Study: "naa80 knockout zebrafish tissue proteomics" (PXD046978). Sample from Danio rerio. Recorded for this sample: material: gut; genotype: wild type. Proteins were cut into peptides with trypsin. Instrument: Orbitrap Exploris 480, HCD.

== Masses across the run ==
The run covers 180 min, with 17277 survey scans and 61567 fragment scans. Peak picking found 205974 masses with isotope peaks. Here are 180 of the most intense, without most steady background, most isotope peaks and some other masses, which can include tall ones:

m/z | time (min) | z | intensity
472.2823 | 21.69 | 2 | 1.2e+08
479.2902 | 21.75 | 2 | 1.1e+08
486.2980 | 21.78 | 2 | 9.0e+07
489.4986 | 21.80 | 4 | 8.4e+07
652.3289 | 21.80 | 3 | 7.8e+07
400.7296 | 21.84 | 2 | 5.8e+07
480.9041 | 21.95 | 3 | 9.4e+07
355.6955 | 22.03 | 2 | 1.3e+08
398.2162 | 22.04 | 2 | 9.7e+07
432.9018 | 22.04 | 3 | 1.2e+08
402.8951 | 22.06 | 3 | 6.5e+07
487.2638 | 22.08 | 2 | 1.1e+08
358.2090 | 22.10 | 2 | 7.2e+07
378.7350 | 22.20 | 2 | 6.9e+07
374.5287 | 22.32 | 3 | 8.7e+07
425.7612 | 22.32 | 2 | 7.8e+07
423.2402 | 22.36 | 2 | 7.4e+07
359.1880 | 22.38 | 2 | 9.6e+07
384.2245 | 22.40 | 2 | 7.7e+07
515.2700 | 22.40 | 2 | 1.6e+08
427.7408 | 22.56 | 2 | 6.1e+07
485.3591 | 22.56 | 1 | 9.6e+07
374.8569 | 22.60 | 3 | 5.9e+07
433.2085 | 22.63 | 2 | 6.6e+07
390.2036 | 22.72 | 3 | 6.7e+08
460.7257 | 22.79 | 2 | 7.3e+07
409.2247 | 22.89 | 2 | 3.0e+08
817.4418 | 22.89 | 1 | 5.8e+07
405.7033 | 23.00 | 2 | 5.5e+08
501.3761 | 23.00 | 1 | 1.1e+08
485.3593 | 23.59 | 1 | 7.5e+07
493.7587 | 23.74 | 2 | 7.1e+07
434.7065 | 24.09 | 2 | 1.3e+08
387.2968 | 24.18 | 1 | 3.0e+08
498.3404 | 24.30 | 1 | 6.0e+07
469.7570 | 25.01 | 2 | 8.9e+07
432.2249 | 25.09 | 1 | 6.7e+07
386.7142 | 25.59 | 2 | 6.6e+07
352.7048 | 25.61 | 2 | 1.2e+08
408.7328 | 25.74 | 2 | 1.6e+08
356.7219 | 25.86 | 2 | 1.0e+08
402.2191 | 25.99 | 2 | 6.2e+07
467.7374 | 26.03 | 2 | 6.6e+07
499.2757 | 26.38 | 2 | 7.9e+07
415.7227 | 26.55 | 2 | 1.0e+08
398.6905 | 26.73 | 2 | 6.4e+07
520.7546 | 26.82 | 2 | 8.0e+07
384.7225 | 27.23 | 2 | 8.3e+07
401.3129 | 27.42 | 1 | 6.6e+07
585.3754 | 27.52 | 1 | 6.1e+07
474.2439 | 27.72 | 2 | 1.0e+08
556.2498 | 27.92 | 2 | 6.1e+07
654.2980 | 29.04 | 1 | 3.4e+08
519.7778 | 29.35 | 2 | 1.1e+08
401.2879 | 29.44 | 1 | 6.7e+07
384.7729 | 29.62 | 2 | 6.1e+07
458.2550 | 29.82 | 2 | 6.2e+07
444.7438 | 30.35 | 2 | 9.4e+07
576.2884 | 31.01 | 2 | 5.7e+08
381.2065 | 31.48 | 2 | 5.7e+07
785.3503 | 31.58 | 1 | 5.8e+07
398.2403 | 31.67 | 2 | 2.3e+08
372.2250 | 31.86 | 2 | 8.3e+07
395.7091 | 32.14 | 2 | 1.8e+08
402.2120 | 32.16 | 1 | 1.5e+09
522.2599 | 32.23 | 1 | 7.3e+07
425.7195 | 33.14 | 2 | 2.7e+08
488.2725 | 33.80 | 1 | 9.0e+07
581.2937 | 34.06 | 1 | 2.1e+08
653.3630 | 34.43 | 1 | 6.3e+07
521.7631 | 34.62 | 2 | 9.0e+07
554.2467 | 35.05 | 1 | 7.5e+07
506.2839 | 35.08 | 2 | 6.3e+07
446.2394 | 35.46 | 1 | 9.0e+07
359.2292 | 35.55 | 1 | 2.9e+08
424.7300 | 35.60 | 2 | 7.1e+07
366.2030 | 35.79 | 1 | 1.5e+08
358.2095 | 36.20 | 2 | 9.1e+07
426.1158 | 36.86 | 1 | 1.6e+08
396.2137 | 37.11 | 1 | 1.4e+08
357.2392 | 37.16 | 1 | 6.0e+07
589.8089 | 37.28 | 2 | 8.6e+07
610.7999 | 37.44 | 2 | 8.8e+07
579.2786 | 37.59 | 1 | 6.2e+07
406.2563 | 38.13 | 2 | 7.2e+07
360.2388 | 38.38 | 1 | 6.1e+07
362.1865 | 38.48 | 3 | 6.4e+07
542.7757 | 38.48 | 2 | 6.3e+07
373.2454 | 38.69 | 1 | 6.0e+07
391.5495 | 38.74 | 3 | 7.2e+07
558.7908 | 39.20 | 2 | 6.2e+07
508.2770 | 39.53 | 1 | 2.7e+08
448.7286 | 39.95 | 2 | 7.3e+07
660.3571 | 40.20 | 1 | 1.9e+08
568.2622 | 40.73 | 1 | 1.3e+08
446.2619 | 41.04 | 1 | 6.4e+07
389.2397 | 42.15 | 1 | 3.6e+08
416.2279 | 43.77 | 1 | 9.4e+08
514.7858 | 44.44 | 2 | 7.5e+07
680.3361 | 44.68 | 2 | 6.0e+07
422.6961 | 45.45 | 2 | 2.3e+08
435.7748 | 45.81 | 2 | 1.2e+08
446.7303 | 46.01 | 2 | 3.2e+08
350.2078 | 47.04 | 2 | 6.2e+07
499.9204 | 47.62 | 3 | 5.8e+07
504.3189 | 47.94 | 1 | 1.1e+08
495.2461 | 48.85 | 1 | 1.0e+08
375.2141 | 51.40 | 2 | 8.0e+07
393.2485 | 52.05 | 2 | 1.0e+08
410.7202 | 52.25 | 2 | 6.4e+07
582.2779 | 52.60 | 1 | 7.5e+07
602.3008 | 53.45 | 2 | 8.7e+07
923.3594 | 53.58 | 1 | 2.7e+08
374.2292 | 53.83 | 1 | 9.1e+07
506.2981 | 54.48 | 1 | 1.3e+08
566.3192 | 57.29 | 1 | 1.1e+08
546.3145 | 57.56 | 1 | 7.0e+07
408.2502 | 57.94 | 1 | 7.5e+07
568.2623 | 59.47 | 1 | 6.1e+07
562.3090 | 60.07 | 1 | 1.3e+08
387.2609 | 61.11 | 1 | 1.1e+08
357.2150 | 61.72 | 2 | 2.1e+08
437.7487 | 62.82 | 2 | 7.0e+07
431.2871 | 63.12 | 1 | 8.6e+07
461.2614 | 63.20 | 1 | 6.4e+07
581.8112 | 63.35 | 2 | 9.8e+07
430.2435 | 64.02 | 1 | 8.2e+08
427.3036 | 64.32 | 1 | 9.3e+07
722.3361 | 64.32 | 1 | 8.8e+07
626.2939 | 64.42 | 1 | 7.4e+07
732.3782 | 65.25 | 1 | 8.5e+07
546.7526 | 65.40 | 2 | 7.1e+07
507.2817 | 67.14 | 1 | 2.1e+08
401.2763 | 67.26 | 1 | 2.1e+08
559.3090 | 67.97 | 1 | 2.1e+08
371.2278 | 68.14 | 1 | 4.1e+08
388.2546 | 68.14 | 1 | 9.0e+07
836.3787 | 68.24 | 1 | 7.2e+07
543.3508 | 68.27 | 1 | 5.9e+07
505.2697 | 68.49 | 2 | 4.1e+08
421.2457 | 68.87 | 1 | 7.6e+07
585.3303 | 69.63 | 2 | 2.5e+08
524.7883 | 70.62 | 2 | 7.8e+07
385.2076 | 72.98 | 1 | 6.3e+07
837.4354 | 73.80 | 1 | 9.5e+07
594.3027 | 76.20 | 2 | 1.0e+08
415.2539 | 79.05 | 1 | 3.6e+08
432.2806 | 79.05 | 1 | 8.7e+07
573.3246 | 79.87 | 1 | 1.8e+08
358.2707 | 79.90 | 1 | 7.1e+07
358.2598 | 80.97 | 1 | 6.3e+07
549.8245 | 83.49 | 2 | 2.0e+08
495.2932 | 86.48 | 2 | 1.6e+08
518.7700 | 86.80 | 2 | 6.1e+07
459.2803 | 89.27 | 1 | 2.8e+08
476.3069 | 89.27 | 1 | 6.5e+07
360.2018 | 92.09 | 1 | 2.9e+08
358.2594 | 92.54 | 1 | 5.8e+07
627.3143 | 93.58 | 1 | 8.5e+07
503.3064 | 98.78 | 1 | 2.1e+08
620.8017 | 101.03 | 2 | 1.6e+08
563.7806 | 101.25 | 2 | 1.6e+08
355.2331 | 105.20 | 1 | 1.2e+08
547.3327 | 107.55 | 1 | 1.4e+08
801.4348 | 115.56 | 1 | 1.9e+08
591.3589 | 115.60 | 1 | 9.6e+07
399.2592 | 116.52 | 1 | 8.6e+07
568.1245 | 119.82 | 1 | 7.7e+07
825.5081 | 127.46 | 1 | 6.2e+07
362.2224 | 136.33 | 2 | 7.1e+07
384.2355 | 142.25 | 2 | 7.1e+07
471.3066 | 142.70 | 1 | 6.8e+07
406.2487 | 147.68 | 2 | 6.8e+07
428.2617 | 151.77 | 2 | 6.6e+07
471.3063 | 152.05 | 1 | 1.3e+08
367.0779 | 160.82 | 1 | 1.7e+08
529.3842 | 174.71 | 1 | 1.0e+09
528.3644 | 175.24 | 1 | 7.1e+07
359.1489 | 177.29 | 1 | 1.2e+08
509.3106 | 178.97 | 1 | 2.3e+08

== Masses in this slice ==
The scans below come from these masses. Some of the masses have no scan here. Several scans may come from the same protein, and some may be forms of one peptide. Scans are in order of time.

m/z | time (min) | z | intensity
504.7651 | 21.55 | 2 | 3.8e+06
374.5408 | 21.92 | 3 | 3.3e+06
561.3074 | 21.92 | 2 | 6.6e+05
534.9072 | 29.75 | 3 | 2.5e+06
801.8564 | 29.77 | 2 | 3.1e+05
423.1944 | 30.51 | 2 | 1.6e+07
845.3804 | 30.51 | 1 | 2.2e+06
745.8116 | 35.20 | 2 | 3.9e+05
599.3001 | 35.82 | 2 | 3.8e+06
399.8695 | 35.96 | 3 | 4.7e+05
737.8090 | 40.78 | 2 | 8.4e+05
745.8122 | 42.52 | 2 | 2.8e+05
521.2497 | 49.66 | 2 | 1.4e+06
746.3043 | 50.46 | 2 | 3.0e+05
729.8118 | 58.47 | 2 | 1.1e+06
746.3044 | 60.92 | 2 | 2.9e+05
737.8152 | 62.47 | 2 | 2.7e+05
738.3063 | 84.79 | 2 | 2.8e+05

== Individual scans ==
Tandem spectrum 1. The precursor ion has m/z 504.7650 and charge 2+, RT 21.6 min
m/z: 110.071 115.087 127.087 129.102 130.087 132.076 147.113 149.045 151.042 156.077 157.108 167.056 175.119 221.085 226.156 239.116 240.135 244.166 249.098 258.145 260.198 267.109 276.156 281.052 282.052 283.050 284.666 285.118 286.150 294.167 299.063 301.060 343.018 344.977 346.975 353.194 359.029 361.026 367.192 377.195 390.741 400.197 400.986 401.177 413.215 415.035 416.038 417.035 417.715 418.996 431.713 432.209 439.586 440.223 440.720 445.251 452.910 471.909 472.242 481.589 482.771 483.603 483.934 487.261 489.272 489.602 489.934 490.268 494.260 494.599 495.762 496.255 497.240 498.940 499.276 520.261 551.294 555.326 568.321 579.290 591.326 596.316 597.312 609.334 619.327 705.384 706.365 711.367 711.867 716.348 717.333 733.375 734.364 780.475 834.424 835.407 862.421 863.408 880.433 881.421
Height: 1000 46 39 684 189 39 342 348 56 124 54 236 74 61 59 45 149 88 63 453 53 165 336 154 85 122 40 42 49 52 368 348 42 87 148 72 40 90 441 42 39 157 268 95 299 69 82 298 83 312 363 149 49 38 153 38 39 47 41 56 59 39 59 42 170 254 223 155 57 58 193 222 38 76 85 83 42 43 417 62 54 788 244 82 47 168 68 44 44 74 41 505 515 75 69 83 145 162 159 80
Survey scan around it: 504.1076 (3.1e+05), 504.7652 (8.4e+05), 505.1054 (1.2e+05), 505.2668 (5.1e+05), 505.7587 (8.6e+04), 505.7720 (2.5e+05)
Matches:
1. RENPVHEK | 99%
Assignments:
y(1) 147.113
y(2) 276.156
y(3) 413.215
y(5) 609.334
b(2) 286.150
b(3) 400.197
b(4) 497.240
b(5) 596.316
b(6) 733.375
b(6)++ 367.192
b(7) 862.421
b(7)++ 431.713
y(1)-H2O 129.102
y(1)-NH3 130.087
y(2)-H2O 258.145
y(5)-H2O 591.326
y(7)-NH3 835.407
y(7)-H2O++ 417.715
b(5)-NH3 579.290
b(6)-NH3 716.348
a(5) 568.321
a(6) 705.384
a(7) 834.424
prec-H2O++ 495.762
prec-NH3++ 496.255
imm. H 110.071

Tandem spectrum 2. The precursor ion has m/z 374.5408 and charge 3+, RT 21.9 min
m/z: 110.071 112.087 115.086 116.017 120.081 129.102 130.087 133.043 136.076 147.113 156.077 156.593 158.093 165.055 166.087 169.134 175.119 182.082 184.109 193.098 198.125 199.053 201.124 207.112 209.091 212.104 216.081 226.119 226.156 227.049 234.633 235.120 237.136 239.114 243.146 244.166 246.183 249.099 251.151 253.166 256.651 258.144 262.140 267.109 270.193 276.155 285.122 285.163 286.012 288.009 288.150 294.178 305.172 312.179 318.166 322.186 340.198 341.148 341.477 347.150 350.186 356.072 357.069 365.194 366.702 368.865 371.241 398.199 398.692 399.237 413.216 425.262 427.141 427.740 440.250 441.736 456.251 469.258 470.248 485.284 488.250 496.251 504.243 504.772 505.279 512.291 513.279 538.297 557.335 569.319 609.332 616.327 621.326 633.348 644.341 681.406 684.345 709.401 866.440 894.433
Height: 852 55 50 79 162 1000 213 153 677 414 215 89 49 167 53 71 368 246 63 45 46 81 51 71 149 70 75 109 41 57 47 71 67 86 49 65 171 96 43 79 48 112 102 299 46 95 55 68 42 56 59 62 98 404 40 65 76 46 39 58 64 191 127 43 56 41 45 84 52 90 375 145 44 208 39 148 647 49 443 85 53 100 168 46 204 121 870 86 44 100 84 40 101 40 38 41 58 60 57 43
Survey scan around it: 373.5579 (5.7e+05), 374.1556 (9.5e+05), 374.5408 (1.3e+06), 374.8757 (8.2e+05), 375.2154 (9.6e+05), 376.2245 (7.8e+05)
Relative to scan 1, the neutral mass is about 113.09 Da heavier. Shared peaks include scan 1's y(1), y(2), y(3) and y(5). Moved by the same mass, divided by the ion's charge: that scan's b(2) to 399.237 (b(3) here), b(3) to 513.279 (b(4) here), b(5) to 709.401 (b(6) here), b(7)++ to 488.250 (b(8)++ here).
Matches:
1. IRENPVHEK | 99%
Assignments:
y(1) 147.113
y(2) 276.155
y(3) 413.216
y(3)++ 207.112
y(5) 609.332
y(5)++ 305.172
y(8)++ 504.772
b(2) 270.193
b(3) 399.237
b(4) 513.279
b(6) 709.401
b(8)++ 488.250
y(1)-H2O 129.102
y(1)-NH3 130.087
y(2)-H2O 258.144
b(2)-NH3 253.166
b(4)-NH3 496.251
a(3) 371.241
a(4) 485.284
a(6) 681.406
prec-NH3+++ 368.865
internal ENP 341.148
imm. H 110.071
imm. R-NH3 112.087

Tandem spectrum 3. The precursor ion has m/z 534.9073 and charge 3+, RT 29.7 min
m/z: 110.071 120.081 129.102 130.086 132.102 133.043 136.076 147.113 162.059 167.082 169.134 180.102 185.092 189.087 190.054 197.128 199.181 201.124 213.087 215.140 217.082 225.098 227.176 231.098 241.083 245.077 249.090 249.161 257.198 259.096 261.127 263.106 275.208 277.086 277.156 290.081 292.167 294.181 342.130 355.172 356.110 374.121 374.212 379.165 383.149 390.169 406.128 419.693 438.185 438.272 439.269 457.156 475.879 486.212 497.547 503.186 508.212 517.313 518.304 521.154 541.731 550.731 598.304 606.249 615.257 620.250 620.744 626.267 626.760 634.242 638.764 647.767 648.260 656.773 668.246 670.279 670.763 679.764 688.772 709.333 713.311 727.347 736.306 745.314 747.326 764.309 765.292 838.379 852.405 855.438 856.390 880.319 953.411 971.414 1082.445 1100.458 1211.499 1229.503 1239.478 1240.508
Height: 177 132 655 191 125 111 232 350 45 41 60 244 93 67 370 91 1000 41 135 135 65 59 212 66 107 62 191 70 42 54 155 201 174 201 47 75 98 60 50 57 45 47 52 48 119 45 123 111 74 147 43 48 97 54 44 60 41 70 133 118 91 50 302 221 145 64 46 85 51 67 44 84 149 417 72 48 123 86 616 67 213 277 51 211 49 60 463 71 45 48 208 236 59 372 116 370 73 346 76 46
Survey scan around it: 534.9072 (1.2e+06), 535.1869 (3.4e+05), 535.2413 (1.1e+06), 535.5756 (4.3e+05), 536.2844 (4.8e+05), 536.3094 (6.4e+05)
Matches:
1. LLM[Oxidation]EEDEEC[Carbamidomethyl]YKK | 99%
Assignments:
y(1) 147.113
y(2) 275.208
y(3) 438.272
y(4) 598.304
y(5) 727.347
y(6) 856.390
y(7) 971.414
y(7)++ 486.212
y(8) 1100.458
y(8)++ 550.731
y(9) 1229.503
y(9)++ 615.257
y(10)++ 688.772
y(11)++ 745.314
b(2) 227.176
b(3) 374.212
b(6) 747.326
y(1)-H2O 129.102
y(1)-NH3 130.086
y(2)-H2O 257.198
y(5)-H2O 709.333
y(5)-H2O++ 355.172
y(6)-H2O 838.379
y(6)-H2O++ 419.693
y(7)-H2O 953.411
y(8)-H2O 1082.445
y(8)-H2O++ 541.731
y(9)-H2O 1211.499
y(9)-H2O++ 606.249
y(10)-CH4SO++ 656.773
y(10)-H2O++ 679.764
y(11)-CH4SO++ 713.311
y(11)-H2O++ 736.306
a(2) 199.181
internal ED-CO 217.082
internal EE-CO 231.098
internal EE-H2O 241.083
internal ED 245.077
internal M[Oxidation]E-CO 249.090
internal EE 259.096
internal LM[Oxidation] 261.127
internal M[Oxidation]E 277.086
internal EC[Carbamidomethyl] 290.081
internal YK 292.167
internal EED-H2O 356.110
internal EED 374.121
internal LM[Oxidation]E 390.169
internal M[Oxidation]EE 406.128
internal M[Oxidation]EED 521.154
imm. C(cam) 133.043
imm. Y 136.076

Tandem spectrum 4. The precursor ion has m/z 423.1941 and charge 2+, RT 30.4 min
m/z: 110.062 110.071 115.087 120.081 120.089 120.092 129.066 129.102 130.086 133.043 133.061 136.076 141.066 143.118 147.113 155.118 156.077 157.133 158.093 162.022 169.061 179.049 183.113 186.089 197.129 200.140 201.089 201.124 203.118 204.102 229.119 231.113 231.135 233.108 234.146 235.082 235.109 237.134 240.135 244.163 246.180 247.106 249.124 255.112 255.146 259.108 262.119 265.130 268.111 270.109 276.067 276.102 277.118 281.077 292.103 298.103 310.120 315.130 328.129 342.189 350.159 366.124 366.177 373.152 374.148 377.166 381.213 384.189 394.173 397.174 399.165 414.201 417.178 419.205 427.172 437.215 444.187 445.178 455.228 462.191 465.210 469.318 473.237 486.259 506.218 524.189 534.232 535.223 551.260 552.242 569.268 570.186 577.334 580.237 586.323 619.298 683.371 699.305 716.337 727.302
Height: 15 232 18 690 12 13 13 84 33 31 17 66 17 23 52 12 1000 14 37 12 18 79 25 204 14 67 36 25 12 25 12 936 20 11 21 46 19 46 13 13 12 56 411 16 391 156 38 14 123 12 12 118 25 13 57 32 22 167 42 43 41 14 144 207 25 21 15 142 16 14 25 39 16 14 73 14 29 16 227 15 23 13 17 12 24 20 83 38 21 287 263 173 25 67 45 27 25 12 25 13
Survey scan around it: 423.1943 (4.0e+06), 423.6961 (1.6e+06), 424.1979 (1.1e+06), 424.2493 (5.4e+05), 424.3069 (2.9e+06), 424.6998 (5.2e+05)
Matches:
1. EFNAEVH | 99%
Assignments:
y(1) 156.077
y(2) 255.146
y(3) 384.189
y(4) 455.228
y(5) 569.268
y(6) 716.337
b(2) 277.118
y(2)-H2O 237.134
y(3)-H2O 366.177
y(4)-H2O 437.215
y(5)-H2O 551.260
y(5)-NH3 552.242
y(6)-NH3 699.305
y(6)-NH3++ 350.159
b(2)-H2O 259.108
b(3)-H2O 373.152
b(4)-H2O 444.187
a(2) 249.124
internal NA-CO 158.093
internal NA 186.089
internal AE 201.089
internal EV-CO 201.124
internal EV 229.119
internal FN 262.119
internal NAE 315.130
internal NAEV 414.201
imm. H 110.071
imm. F 120.081

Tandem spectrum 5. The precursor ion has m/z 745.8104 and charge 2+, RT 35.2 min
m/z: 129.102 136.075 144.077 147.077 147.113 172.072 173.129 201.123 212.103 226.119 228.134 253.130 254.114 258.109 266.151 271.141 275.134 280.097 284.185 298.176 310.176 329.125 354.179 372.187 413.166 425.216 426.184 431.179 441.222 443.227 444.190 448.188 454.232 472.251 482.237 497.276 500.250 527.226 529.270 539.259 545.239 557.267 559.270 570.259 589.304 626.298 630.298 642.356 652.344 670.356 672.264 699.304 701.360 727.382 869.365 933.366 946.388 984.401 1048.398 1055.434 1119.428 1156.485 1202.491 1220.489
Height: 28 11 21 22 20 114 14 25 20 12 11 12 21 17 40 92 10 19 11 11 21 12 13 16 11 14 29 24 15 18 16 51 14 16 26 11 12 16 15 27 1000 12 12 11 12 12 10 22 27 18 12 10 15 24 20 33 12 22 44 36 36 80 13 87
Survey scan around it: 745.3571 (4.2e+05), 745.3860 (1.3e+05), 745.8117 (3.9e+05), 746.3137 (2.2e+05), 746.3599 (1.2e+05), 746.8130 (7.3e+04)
Matches:
1. NGVTADSM[Oxidation]EEMYK | 99%
Assignments:
y(1) 147.113
y(2) 310.176
y(3) 441.222
y(4) 570.259
y(5) 699.304
y(7) 933.366
y(8) 1048.398
y(9) 1119.428
y(10) 1220.489
b(2) 172.072
b(3) 271.141
b(4) 372.187
b(5) 443.227
y(1)-H2O 129.102
y(8)-CH4SO 984.401
y(9)-CH4SO 1055.434
y(10)-CH4SO 1156.485
b(3)-H2O 253.130
b(3)-NH3 254.114
b(4)-H2O 354.179
b(5)-H2O 425.216
a(2) 144.077
imm. Y 136.075

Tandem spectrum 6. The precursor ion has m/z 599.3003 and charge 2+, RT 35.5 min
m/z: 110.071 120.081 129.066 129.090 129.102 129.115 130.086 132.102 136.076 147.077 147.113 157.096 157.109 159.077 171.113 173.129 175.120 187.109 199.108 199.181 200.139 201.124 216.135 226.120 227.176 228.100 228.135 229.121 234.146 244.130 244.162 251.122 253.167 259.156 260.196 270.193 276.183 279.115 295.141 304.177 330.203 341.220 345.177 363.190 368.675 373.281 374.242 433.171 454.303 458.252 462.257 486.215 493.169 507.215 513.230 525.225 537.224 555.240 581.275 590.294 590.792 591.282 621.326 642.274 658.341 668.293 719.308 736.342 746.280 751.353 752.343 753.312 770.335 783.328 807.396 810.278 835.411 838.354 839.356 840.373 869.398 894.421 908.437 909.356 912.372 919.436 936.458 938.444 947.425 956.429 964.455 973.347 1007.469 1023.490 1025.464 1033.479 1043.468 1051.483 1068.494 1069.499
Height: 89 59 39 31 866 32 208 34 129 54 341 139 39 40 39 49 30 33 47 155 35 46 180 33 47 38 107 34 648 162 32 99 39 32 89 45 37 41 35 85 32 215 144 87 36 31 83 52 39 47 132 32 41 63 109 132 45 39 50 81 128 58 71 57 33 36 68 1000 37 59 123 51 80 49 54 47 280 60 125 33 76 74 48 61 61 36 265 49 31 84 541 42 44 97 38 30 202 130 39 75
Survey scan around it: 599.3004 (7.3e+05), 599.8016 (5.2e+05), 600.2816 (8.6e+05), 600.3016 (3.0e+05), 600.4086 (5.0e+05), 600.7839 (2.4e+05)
Matches:
1. RFPGYDVESK | 99%
Assignments:
y(1) 147.113
y(2) 234.146
y(3) 363.190
y(4) 462.257
y(8) 894.421
b(2) 304.177
b(4) 458.252
b(6) 736.342
b(6)++ 368.675
b(7) 835.411
b(8) 964.455
b(9) 1051.483
y(1)-H2O 129.102
y(1)-NH3 130.086
y(2)-H2O 216.135
y(3)-H2O 345.177
b(8)-NH3 947.425
b(9)-H2O 1033.479
a(1) 129.115
a(2) 276.183
a(8) 936.458
a(9) 1023.490
prec-H2O++ 590.294
prec-NH3++ 590.792
internal VE-CO 201.124
internal VE 229.121
internal PGYD 433.171
imm. F 120.081
imm. Y 136.076

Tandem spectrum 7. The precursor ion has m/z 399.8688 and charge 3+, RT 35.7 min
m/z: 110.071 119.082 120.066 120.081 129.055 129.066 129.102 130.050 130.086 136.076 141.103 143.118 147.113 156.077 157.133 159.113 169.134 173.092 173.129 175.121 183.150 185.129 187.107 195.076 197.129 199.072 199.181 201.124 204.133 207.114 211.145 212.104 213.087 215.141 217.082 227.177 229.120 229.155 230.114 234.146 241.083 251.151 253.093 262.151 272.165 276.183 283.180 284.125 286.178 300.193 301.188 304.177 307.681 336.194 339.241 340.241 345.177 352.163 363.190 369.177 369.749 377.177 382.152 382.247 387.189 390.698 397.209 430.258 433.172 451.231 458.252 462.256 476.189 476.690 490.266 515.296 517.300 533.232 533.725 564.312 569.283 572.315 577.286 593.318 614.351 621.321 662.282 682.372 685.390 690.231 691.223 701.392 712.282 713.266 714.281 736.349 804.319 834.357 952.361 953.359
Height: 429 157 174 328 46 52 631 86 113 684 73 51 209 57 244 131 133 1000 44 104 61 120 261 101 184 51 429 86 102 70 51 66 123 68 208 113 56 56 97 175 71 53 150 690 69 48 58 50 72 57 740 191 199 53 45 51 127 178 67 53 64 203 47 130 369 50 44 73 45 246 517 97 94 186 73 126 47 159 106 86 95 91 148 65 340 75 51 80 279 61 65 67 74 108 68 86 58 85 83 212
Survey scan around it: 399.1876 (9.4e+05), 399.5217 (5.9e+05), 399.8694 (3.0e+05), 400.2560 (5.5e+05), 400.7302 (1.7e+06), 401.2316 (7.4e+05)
The same neutral mass as scan 6, in a different charge state and at about the same time. The peaks in common include that scan's b(2), b(4), b(6), y(1), y(2), y(3) and y(4).
Matches:
1. RFPGYDVESK | 99%
Assignments:
y(1) 147.113
y(2) 234.146
y(3) 363.190
y(4) 462.256
y(5) 577.286
b(2) 304.177
b(4) 458.252
b(5) 621.321
b(6) 736.349
y(1)-H2O 129.102
y(1)-NH3 130.086
y(3)-H2O 345.177
y(3)-H2O++ 173.092
a(2) 276.183
a(4) 430.258
a(5) 593.318
internal PGYD 433.172
imm. F 120.081
imm. Y 136.076

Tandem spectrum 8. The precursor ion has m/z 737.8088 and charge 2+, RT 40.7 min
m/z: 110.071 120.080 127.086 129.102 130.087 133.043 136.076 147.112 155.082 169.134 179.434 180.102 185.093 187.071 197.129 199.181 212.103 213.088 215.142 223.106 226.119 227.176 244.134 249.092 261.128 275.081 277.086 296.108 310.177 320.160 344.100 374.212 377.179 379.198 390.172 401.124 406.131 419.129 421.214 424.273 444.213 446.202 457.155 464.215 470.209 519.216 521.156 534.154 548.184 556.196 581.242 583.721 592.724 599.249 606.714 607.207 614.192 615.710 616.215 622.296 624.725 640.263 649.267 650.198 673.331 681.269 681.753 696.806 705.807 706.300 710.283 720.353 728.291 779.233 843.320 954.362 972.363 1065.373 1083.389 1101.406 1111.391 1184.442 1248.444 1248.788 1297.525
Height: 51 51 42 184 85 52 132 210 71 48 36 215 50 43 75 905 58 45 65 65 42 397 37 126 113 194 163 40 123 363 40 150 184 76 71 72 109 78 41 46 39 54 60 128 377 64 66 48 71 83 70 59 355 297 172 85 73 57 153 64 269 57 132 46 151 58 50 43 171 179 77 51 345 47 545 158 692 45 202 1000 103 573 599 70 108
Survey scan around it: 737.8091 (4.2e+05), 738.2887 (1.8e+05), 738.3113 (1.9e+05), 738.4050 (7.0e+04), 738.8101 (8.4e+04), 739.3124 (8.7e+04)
Relative to scan 3, this peptide measures about 128.10 Da lighter. Shared peaks include that scan's b(2), b(3) and y(1). Shifted by that mass: that scan's y(3) to 310.177 (y(2) here), y(4) to 470.209 (y(3) here), y(5) to 599.249 (y(4) here), y(6) to 728.291 (y(5) here), y(7) to 843.320 (y(6) here).
Matches:
1. LLM[Oxidation]EEDEEC[Carbamidomethyl]YK | 99%
Assignments:
y(1) 147.112
y(2) 310.177
y(3) 470.209
y(4) 599.249
y(5) 728.291
y(6) 843.320
y(7) 972.363
y(8) 1101.406
y(9) 1248.444
y(9)++ 624.725
y(10)++ 681.269
b(2) 227.176
b(3) 374.212
y(1)-H2O 129.102
y(1)-NH3 130.087
y(4)-H2O 581.242
y(5)-H2O 710.283
y(7)-H2O 954.362
y(8)-H2O 1083.389
y(9)-CH4SO 1184.442
y(9)-CH4SO++ 592.724
y(9)-NH3++ 616.215
y(10)-CH4SO 1297.525
y(10)-CH4SO++ 649.267
a(2) 199.181
prec-CH4SO++ 705.807
internal M[Oxidation]E-CO 249.092
internal LM[Oxidation] 261.128
internal M[Oxidation]E 277.086
internal LM[Oxidation]E 390.172
internal M[Oxidation]EE 406.131
internal LM[Oxidation]EE 519.216
internal M[Oxidation]EED 521.156
internal DEEC[Carbamidomethyl] 534.154
imm. C(cam) 133.043
imm. Y 136.076

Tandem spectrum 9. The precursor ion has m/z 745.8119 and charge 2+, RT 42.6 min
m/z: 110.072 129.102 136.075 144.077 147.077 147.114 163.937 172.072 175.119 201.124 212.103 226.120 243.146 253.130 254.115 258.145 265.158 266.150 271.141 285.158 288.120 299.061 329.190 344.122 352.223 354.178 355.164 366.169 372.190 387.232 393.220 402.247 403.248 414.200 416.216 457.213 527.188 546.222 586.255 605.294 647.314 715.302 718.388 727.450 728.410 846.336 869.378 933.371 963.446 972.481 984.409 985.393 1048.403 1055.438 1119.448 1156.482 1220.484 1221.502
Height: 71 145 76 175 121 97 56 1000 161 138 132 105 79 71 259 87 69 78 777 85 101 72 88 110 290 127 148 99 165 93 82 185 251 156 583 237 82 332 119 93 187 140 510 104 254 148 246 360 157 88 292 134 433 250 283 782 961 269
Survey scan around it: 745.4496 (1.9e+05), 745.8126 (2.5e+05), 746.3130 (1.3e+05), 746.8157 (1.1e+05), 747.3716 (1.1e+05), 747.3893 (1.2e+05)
The same precursor as scan 5, but 7 min later. A modification may sit on another residue here, which would move the fragments between the two sites. Recurring here: scan 5's b(2), b(3), b(4), y(1), y(7), y(8), y(9) and y(10).
Matches:
1. NGVTADSMEEM[Oxidation]YK | 99%
Assignments:
y(1) 147.114
y(3) 457.213
y(4) 586.255
y(5) 715.302
y(6) 846.336
y(7) 933.371
y(8) 1048.403
y(9) 1119.448
y(10) 1220.484
b(2) 172.072
b(3) 271.141
b(4) 372.190
y(1)-H2O 129.102
y(7)-CH4SO 869.378
y(9)-CH4SO 1055.438
y(10)-CH4SO 1156.482
b(3)-H2O 253.130
b(3)-NH3 254.115
b(4)-H2O 354.178
b(4)-NH3 355.164
a(2) 144.077
a(3) 243.146
internal VT 201.124
internal GVT 258.145
internal TAD 288.120
imm. Y 136.075

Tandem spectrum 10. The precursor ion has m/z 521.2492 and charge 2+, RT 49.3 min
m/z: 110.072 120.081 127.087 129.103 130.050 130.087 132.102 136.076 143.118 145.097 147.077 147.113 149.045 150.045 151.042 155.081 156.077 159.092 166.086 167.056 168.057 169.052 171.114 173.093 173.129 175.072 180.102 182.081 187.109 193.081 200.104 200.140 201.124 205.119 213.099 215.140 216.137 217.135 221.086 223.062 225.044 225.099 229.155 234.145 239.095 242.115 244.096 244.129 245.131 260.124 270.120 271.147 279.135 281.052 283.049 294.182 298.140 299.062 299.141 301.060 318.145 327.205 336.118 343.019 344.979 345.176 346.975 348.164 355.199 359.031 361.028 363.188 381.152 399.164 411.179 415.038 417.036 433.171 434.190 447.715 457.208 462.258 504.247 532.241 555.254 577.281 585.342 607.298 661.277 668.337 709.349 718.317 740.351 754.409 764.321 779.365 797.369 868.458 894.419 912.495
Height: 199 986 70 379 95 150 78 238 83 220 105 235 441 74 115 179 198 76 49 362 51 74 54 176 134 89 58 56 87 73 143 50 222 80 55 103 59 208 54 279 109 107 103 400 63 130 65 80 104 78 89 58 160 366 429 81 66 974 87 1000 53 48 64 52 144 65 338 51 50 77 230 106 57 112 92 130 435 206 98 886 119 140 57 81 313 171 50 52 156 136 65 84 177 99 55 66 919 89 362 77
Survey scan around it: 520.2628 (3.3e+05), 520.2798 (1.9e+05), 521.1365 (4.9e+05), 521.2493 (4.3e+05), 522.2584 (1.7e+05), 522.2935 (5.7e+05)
Relative to scan 7, this peptide measures about 156.10 Da lighter. Recurring here: scan 7's y(1), y(2), y(3), y(4) and y(5).
Matches:
1. FPGYDVESK | 99%
Assignments:
y(1) 147.113
y(2) 234.145
y(3) 363.188
y(4) 462.258
y(5) 577.281
y(6) 740.351
y(7) 797.369
y(8) 894.419
y(8)++ 447.715
b(2) 245.131
y(1)-H2O 129.103
y(1)-NH3 130.087
y(2)-H2O 216.137
y(3)-H2O 345.176
y(7)-H2O 779.365
a(2) 217.135
internal PGY 318.145
internal GYD 336.118
internal PGYD 433.171
internal PGYDV 532.241
imm. F 120.081
imm. Y 136.076

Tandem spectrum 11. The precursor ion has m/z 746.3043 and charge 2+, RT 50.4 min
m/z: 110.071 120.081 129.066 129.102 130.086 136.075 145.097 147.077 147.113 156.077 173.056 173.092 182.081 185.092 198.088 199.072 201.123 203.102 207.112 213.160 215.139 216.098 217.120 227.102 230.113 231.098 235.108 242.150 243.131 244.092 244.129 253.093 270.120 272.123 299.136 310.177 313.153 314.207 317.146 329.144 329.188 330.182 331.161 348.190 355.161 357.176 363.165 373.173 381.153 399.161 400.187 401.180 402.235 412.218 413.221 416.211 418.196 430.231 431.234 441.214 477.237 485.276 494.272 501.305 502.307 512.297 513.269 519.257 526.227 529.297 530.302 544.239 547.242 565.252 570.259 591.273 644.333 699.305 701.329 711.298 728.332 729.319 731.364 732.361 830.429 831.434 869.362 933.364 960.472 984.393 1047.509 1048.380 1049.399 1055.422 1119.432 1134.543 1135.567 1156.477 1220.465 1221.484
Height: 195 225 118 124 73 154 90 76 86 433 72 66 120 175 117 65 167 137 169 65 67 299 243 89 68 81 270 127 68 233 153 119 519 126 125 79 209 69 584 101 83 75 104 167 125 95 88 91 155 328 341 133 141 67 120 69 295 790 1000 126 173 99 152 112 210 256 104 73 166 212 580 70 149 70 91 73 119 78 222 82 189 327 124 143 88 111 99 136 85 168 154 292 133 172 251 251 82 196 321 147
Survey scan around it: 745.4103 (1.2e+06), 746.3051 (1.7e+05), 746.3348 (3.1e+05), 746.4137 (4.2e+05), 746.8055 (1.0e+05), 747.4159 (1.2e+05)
Compared with scan 9, the neutral mass is about 0.98 Da heavier. Recurring here: scan 9's y(1), y(7), y(8), y(9) and y(10). Shifted by that mass: that scan's b(2) to 173.056, b(3) to 272.123, b(4) to 373.173.
Matches:
1. N[Deamidated]GVTADSM[Oxidation]EEMYK | 90%
Assignments:
y(1) 147.113
y(2) 310.177
y(3) 441.214
y(4) 570.259
y(5) 699.305
y(7) 933.364
y(8) 1048.380
y(9) 1119.432
y(10) 1220.465
b(2) 173.056
b(3) 272.123
b(4) 373.173
y(1)-H2O 129.102
y(1)-NH3 130.086
y(8)-CH4SO 984.393
y(10)-CH4SO 1156.477
b(4)-H2O 355.161
a(3) 244.129
imm. Y 136.075

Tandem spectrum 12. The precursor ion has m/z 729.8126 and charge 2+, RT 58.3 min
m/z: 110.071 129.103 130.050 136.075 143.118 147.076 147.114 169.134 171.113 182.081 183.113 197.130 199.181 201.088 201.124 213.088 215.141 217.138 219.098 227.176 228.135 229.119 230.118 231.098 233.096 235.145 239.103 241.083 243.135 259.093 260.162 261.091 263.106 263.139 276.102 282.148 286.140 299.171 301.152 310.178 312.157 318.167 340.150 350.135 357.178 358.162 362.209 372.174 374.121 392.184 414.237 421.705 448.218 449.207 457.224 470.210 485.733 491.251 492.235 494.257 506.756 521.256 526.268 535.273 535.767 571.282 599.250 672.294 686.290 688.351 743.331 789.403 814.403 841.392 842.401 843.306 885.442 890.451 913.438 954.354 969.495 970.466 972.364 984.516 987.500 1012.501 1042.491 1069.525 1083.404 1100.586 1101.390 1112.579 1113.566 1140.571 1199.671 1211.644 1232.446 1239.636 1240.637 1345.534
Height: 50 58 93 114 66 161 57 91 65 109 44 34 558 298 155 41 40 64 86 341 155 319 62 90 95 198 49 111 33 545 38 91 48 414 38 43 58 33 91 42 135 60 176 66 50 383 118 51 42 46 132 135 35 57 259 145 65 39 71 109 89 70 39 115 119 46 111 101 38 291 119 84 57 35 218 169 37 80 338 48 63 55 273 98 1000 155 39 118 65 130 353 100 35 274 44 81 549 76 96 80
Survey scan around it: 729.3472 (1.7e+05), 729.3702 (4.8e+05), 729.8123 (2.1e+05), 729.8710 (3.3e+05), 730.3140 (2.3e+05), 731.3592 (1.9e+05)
Relative to scan 8, the neutral mass is about 15.99 Da lighter. Recurring here: that scan's b(2), y(1), y(2), y(3), y(4), y(7) and y(8). Moved by the same mass: that scan's y(9) to 1232.446.
Matches:
1. LLMEEDEEC[Carbamidomethyl]YK | 99%
Assignments:
y(1) 147.114
y(2) 310.178
y(3) 470.210
y(4) 599.250
y(7) 972.364
y(8) 1101.390
y(9) 1232.446
y(10) 1345.534
b(2) 227.176
y(1)-H2O 129.103
y(7)-H2O 954.354
y(8)-H2O 1083.404
a(2) 199.181
internal EED 374.121
imm. Y 136.075

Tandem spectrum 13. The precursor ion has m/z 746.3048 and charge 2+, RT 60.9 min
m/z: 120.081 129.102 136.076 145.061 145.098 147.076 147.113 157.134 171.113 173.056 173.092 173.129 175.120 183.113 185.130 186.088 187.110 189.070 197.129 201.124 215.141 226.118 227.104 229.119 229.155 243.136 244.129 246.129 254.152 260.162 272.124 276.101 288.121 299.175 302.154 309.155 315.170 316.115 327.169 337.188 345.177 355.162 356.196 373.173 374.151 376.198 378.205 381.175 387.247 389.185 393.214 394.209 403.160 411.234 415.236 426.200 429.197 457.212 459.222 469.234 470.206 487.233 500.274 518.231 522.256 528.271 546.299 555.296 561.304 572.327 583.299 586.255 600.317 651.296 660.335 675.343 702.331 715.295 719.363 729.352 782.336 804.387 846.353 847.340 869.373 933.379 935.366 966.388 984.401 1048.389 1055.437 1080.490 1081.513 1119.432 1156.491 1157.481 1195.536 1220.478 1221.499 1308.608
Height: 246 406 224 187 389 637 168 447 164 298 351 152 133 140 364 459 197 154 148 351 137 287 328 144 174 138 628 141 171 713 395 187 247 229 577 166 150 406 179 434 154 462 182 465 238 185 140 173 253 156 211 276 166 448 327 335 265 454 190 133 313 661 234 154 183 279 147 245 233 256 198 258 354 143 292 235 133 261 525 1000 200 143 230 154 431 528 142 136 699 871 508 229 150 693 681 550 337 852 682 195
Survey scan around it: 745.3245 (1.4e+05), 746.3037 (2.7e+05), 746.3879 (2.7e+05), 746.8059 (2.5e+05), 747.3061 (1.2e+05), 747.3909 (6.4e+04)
The same precursor as scan 11, but 10 min later. A modification may sit on another residue here, which would move the fragments between the two sites. The peaks in common include scan 11's b(2), b(3), b(4), y(1), y(7), y(8), y(9) and y(10).
Matches:
1. N[Deamidated]GVTADSMEEM[Oxidation]YK | 98%
Assignments:
y(1) 147.113
y(3) 457.212
y(4) 586.255
y(5) 715.295
y(7) 933.379
y(8) 1048.389
y(9) 1119.432
y(10) 1220.478
b(2) 173.056
b(3) 272.124
b(4) 373.173
y(1)-H2O 129.102
y(3)-CH4SO 393.214
y(4)-CH4SO 522.256
y(5)-CH4SO 651.296
y(6)-CH4SO 782.336
y(7)-CH4SO 869.373
y(8)-CH4SO 984.401
y(9)-CH4SO 1055.437
y(10)-CH4SO 1156.491
b(4)-H2O 355.162
b(5)-H2O 426.200
a(2) 145.061
a(3) 244.129
a(4) 345.177
internal TAD 288.121
imm. Y 136.076

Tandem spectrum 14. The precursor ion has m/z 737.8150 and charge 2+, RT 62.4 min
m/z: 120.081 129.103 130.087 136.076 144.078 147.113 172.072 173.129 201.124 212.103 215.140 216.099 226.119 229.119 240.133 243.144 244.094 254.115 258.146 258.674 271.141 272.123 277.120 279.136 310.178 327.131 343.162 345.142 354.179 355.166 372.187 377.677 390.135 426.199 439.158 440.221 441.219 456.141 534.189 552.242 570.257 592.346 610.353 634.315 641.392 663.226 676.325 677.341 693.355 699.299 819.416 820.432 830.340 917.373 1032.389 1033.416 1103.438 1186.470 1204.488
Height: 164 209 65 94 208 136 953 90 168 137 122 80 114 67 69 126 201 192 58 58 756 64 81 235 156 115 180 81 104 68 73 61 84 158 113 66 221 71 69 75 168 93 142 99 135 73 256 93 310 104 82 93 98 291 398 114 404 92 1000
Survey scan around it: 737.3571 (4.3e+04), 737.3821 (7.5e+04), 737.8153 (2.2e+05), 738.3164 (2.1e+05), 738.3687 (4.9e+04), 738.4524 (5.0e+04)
Relative to scan 5, this peptide measures about 15.99 Da lighter. Recurring here: that scan's b(2), b(3), b(4), y(1), y(2), y(3), y(4) and y(5). Moved by the same mass: scan 5's y(7) to 917.373, y(8) to 1032.389, y(9) to 1103.438, y(10) to 1204.488.
Matches:
1. NGVTADSMEEMYK | 99%
Assignments:
y(1) 147.113
y(2) 310.178
y(3) 441.219
y(4) 570.257
y(5) 699.299
y(6) 830.340
y(7) 917.373
y(8) 1032.389
y(9) 1103.438
y(10) 1204.488
b(2) 172.072
b(3) 271.141
b(4) 372.187
y(1)-H2O 129.103
y(1)-NH3 130.087
y(4)-H2O 552.242
y(10)-H2O 1186.470
b(3)-NH3 254.115
b(4)-H2O 354.179
b(4)-NH3 355.166
b(5)-NH3 426.199
a(2) 144.078
a(3) 243.144
internal VT-CO 173.129
internal VT 201.124
internal GVT-H2O 240.133
internal GVT 258.146
internal MEE 390.135
imm. Y 136.076

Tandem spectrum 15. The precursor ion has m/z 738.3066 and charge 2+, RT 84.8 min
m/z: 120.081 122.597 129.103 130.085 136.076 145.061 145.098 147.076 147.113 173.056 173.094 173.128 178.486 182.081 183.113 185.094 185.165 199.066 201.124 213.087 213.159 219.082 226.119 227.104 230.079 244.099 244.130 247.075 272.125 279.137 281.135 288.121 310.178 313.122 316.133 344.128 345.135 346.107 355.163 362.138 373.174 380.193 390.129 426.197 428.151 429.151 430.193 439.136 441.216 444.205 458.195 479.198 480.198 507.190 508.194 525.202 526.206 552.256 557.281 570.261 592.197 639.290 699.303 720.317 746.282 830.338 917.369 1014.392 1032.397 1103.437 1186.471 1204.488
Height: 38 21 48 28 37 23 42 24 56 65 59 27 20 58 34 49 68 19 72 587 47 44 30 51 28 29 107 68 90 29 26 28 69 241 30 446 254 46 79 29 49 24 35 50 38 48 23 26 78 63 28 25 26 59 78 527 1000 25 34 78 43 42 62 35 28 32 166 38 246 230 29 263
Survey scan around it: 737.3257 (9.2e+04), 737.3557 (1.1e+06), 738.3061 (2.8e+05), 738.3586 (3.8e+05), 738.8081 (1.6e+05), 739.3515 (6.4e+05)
Relative to scan 14, this peptide measures about 0.98 Da heavier. Shared peaks include scan 14's y(3), y(4), y(5), y(6), y(7), y(8), y(9) and y(10). Shifted by that mass: that scan's b(2) to 173.056, b(3) to 272.125, b(4) to 373.174.
Matches:
1. N[Deamidated]GVTADSMEEMYK | 98%
Assignments:
y(1) 147.113
y(2) 310.178
y(3) 441.216
y(4) 570.261
y(5) 699.303
y(6) 830.338
y(7) 917.369
y(8) 1032.397
y(9) 1103.437
y(10) 1204.488
b(2) 173.056
b(3) 272.125
b(4) 373.174
b(5) 444.205
y(1)-H2O 129.103
y(1)-NH3 130.085
y(4)-H2O 552.256
y(8)-H2O 1014.392
y(8)-NH3++ 508.194
y(10)-H2O 1186.471
b(4)-H2O 355.163
b(5)-H2O 426.197
a(2) 145.061
a(3) 244.130
internal TAD 288.121
imm. Y 136.076

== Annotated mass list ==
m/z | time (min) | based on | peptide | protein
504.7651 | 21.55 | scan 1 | RENPVHEK | rpl5b
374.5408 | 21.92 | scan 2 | IRENPVHEK | rpl5b
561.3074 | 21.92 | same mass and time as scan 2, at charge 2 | IRENPVHEK | rpl5b
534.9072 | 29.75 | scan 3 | LLM[Oxidation]EEDEEC[Carbamidomethyl]YKK | rpl5b
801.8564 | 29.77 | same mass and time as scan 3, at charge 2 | LLM[Oxidation]EEDEEC[Carbamidomethyl]YKK | rpl5b
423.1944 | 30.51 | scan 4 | EFNAEVH | rpl5b
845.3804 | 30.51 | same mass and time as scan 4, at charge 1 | EFNAEVH | rpl5b
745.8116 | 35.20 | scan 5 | NGVTADSM[Oxidation]EEMYK | rpl5b
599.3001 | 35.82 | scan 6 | RFPGYDVESK | rpl5b
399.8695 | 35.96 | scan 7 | RFPGYDVESK | rpl5b
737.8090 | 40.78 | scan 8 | LLM[Oxidation]EEDEEC[Carbamidomethyl]YK | rpl5b
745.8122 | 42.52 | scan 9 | NGVTADSMEEM[Oxidation]YK | rpl5b
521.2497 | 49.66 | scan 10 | FPGYDVESK | rpl5b
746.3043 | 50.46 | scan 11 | N[Deamidated]GVTADSM[Oxidation]EEMYK | rpl5b
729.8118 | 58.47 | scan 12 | LLMEEDEEC[Carbamidomethyl]YK | rpl5b
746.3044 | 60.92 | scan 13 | N[Deamidated]GVTADSMEEM[Oxidation]YK | rpl5b
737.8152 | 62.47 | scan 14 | NGVTADSMEEMYK | rpl5b
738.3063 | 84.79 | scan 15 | N[Deamidated]GVTADSMEEMYK | rpl5b

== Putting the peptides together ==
- Scans 1, 2, 3, 4, 5, 6, 7, 8, 9, 10, 11, 12, 13, 14 and 15: 8 peptides of Large ribosomal subunit protein uL18 (rpl5b, Q6IQB1). These scans cover residues 179-195, 210-221, 229-241 and 247-255 of its 296 residues.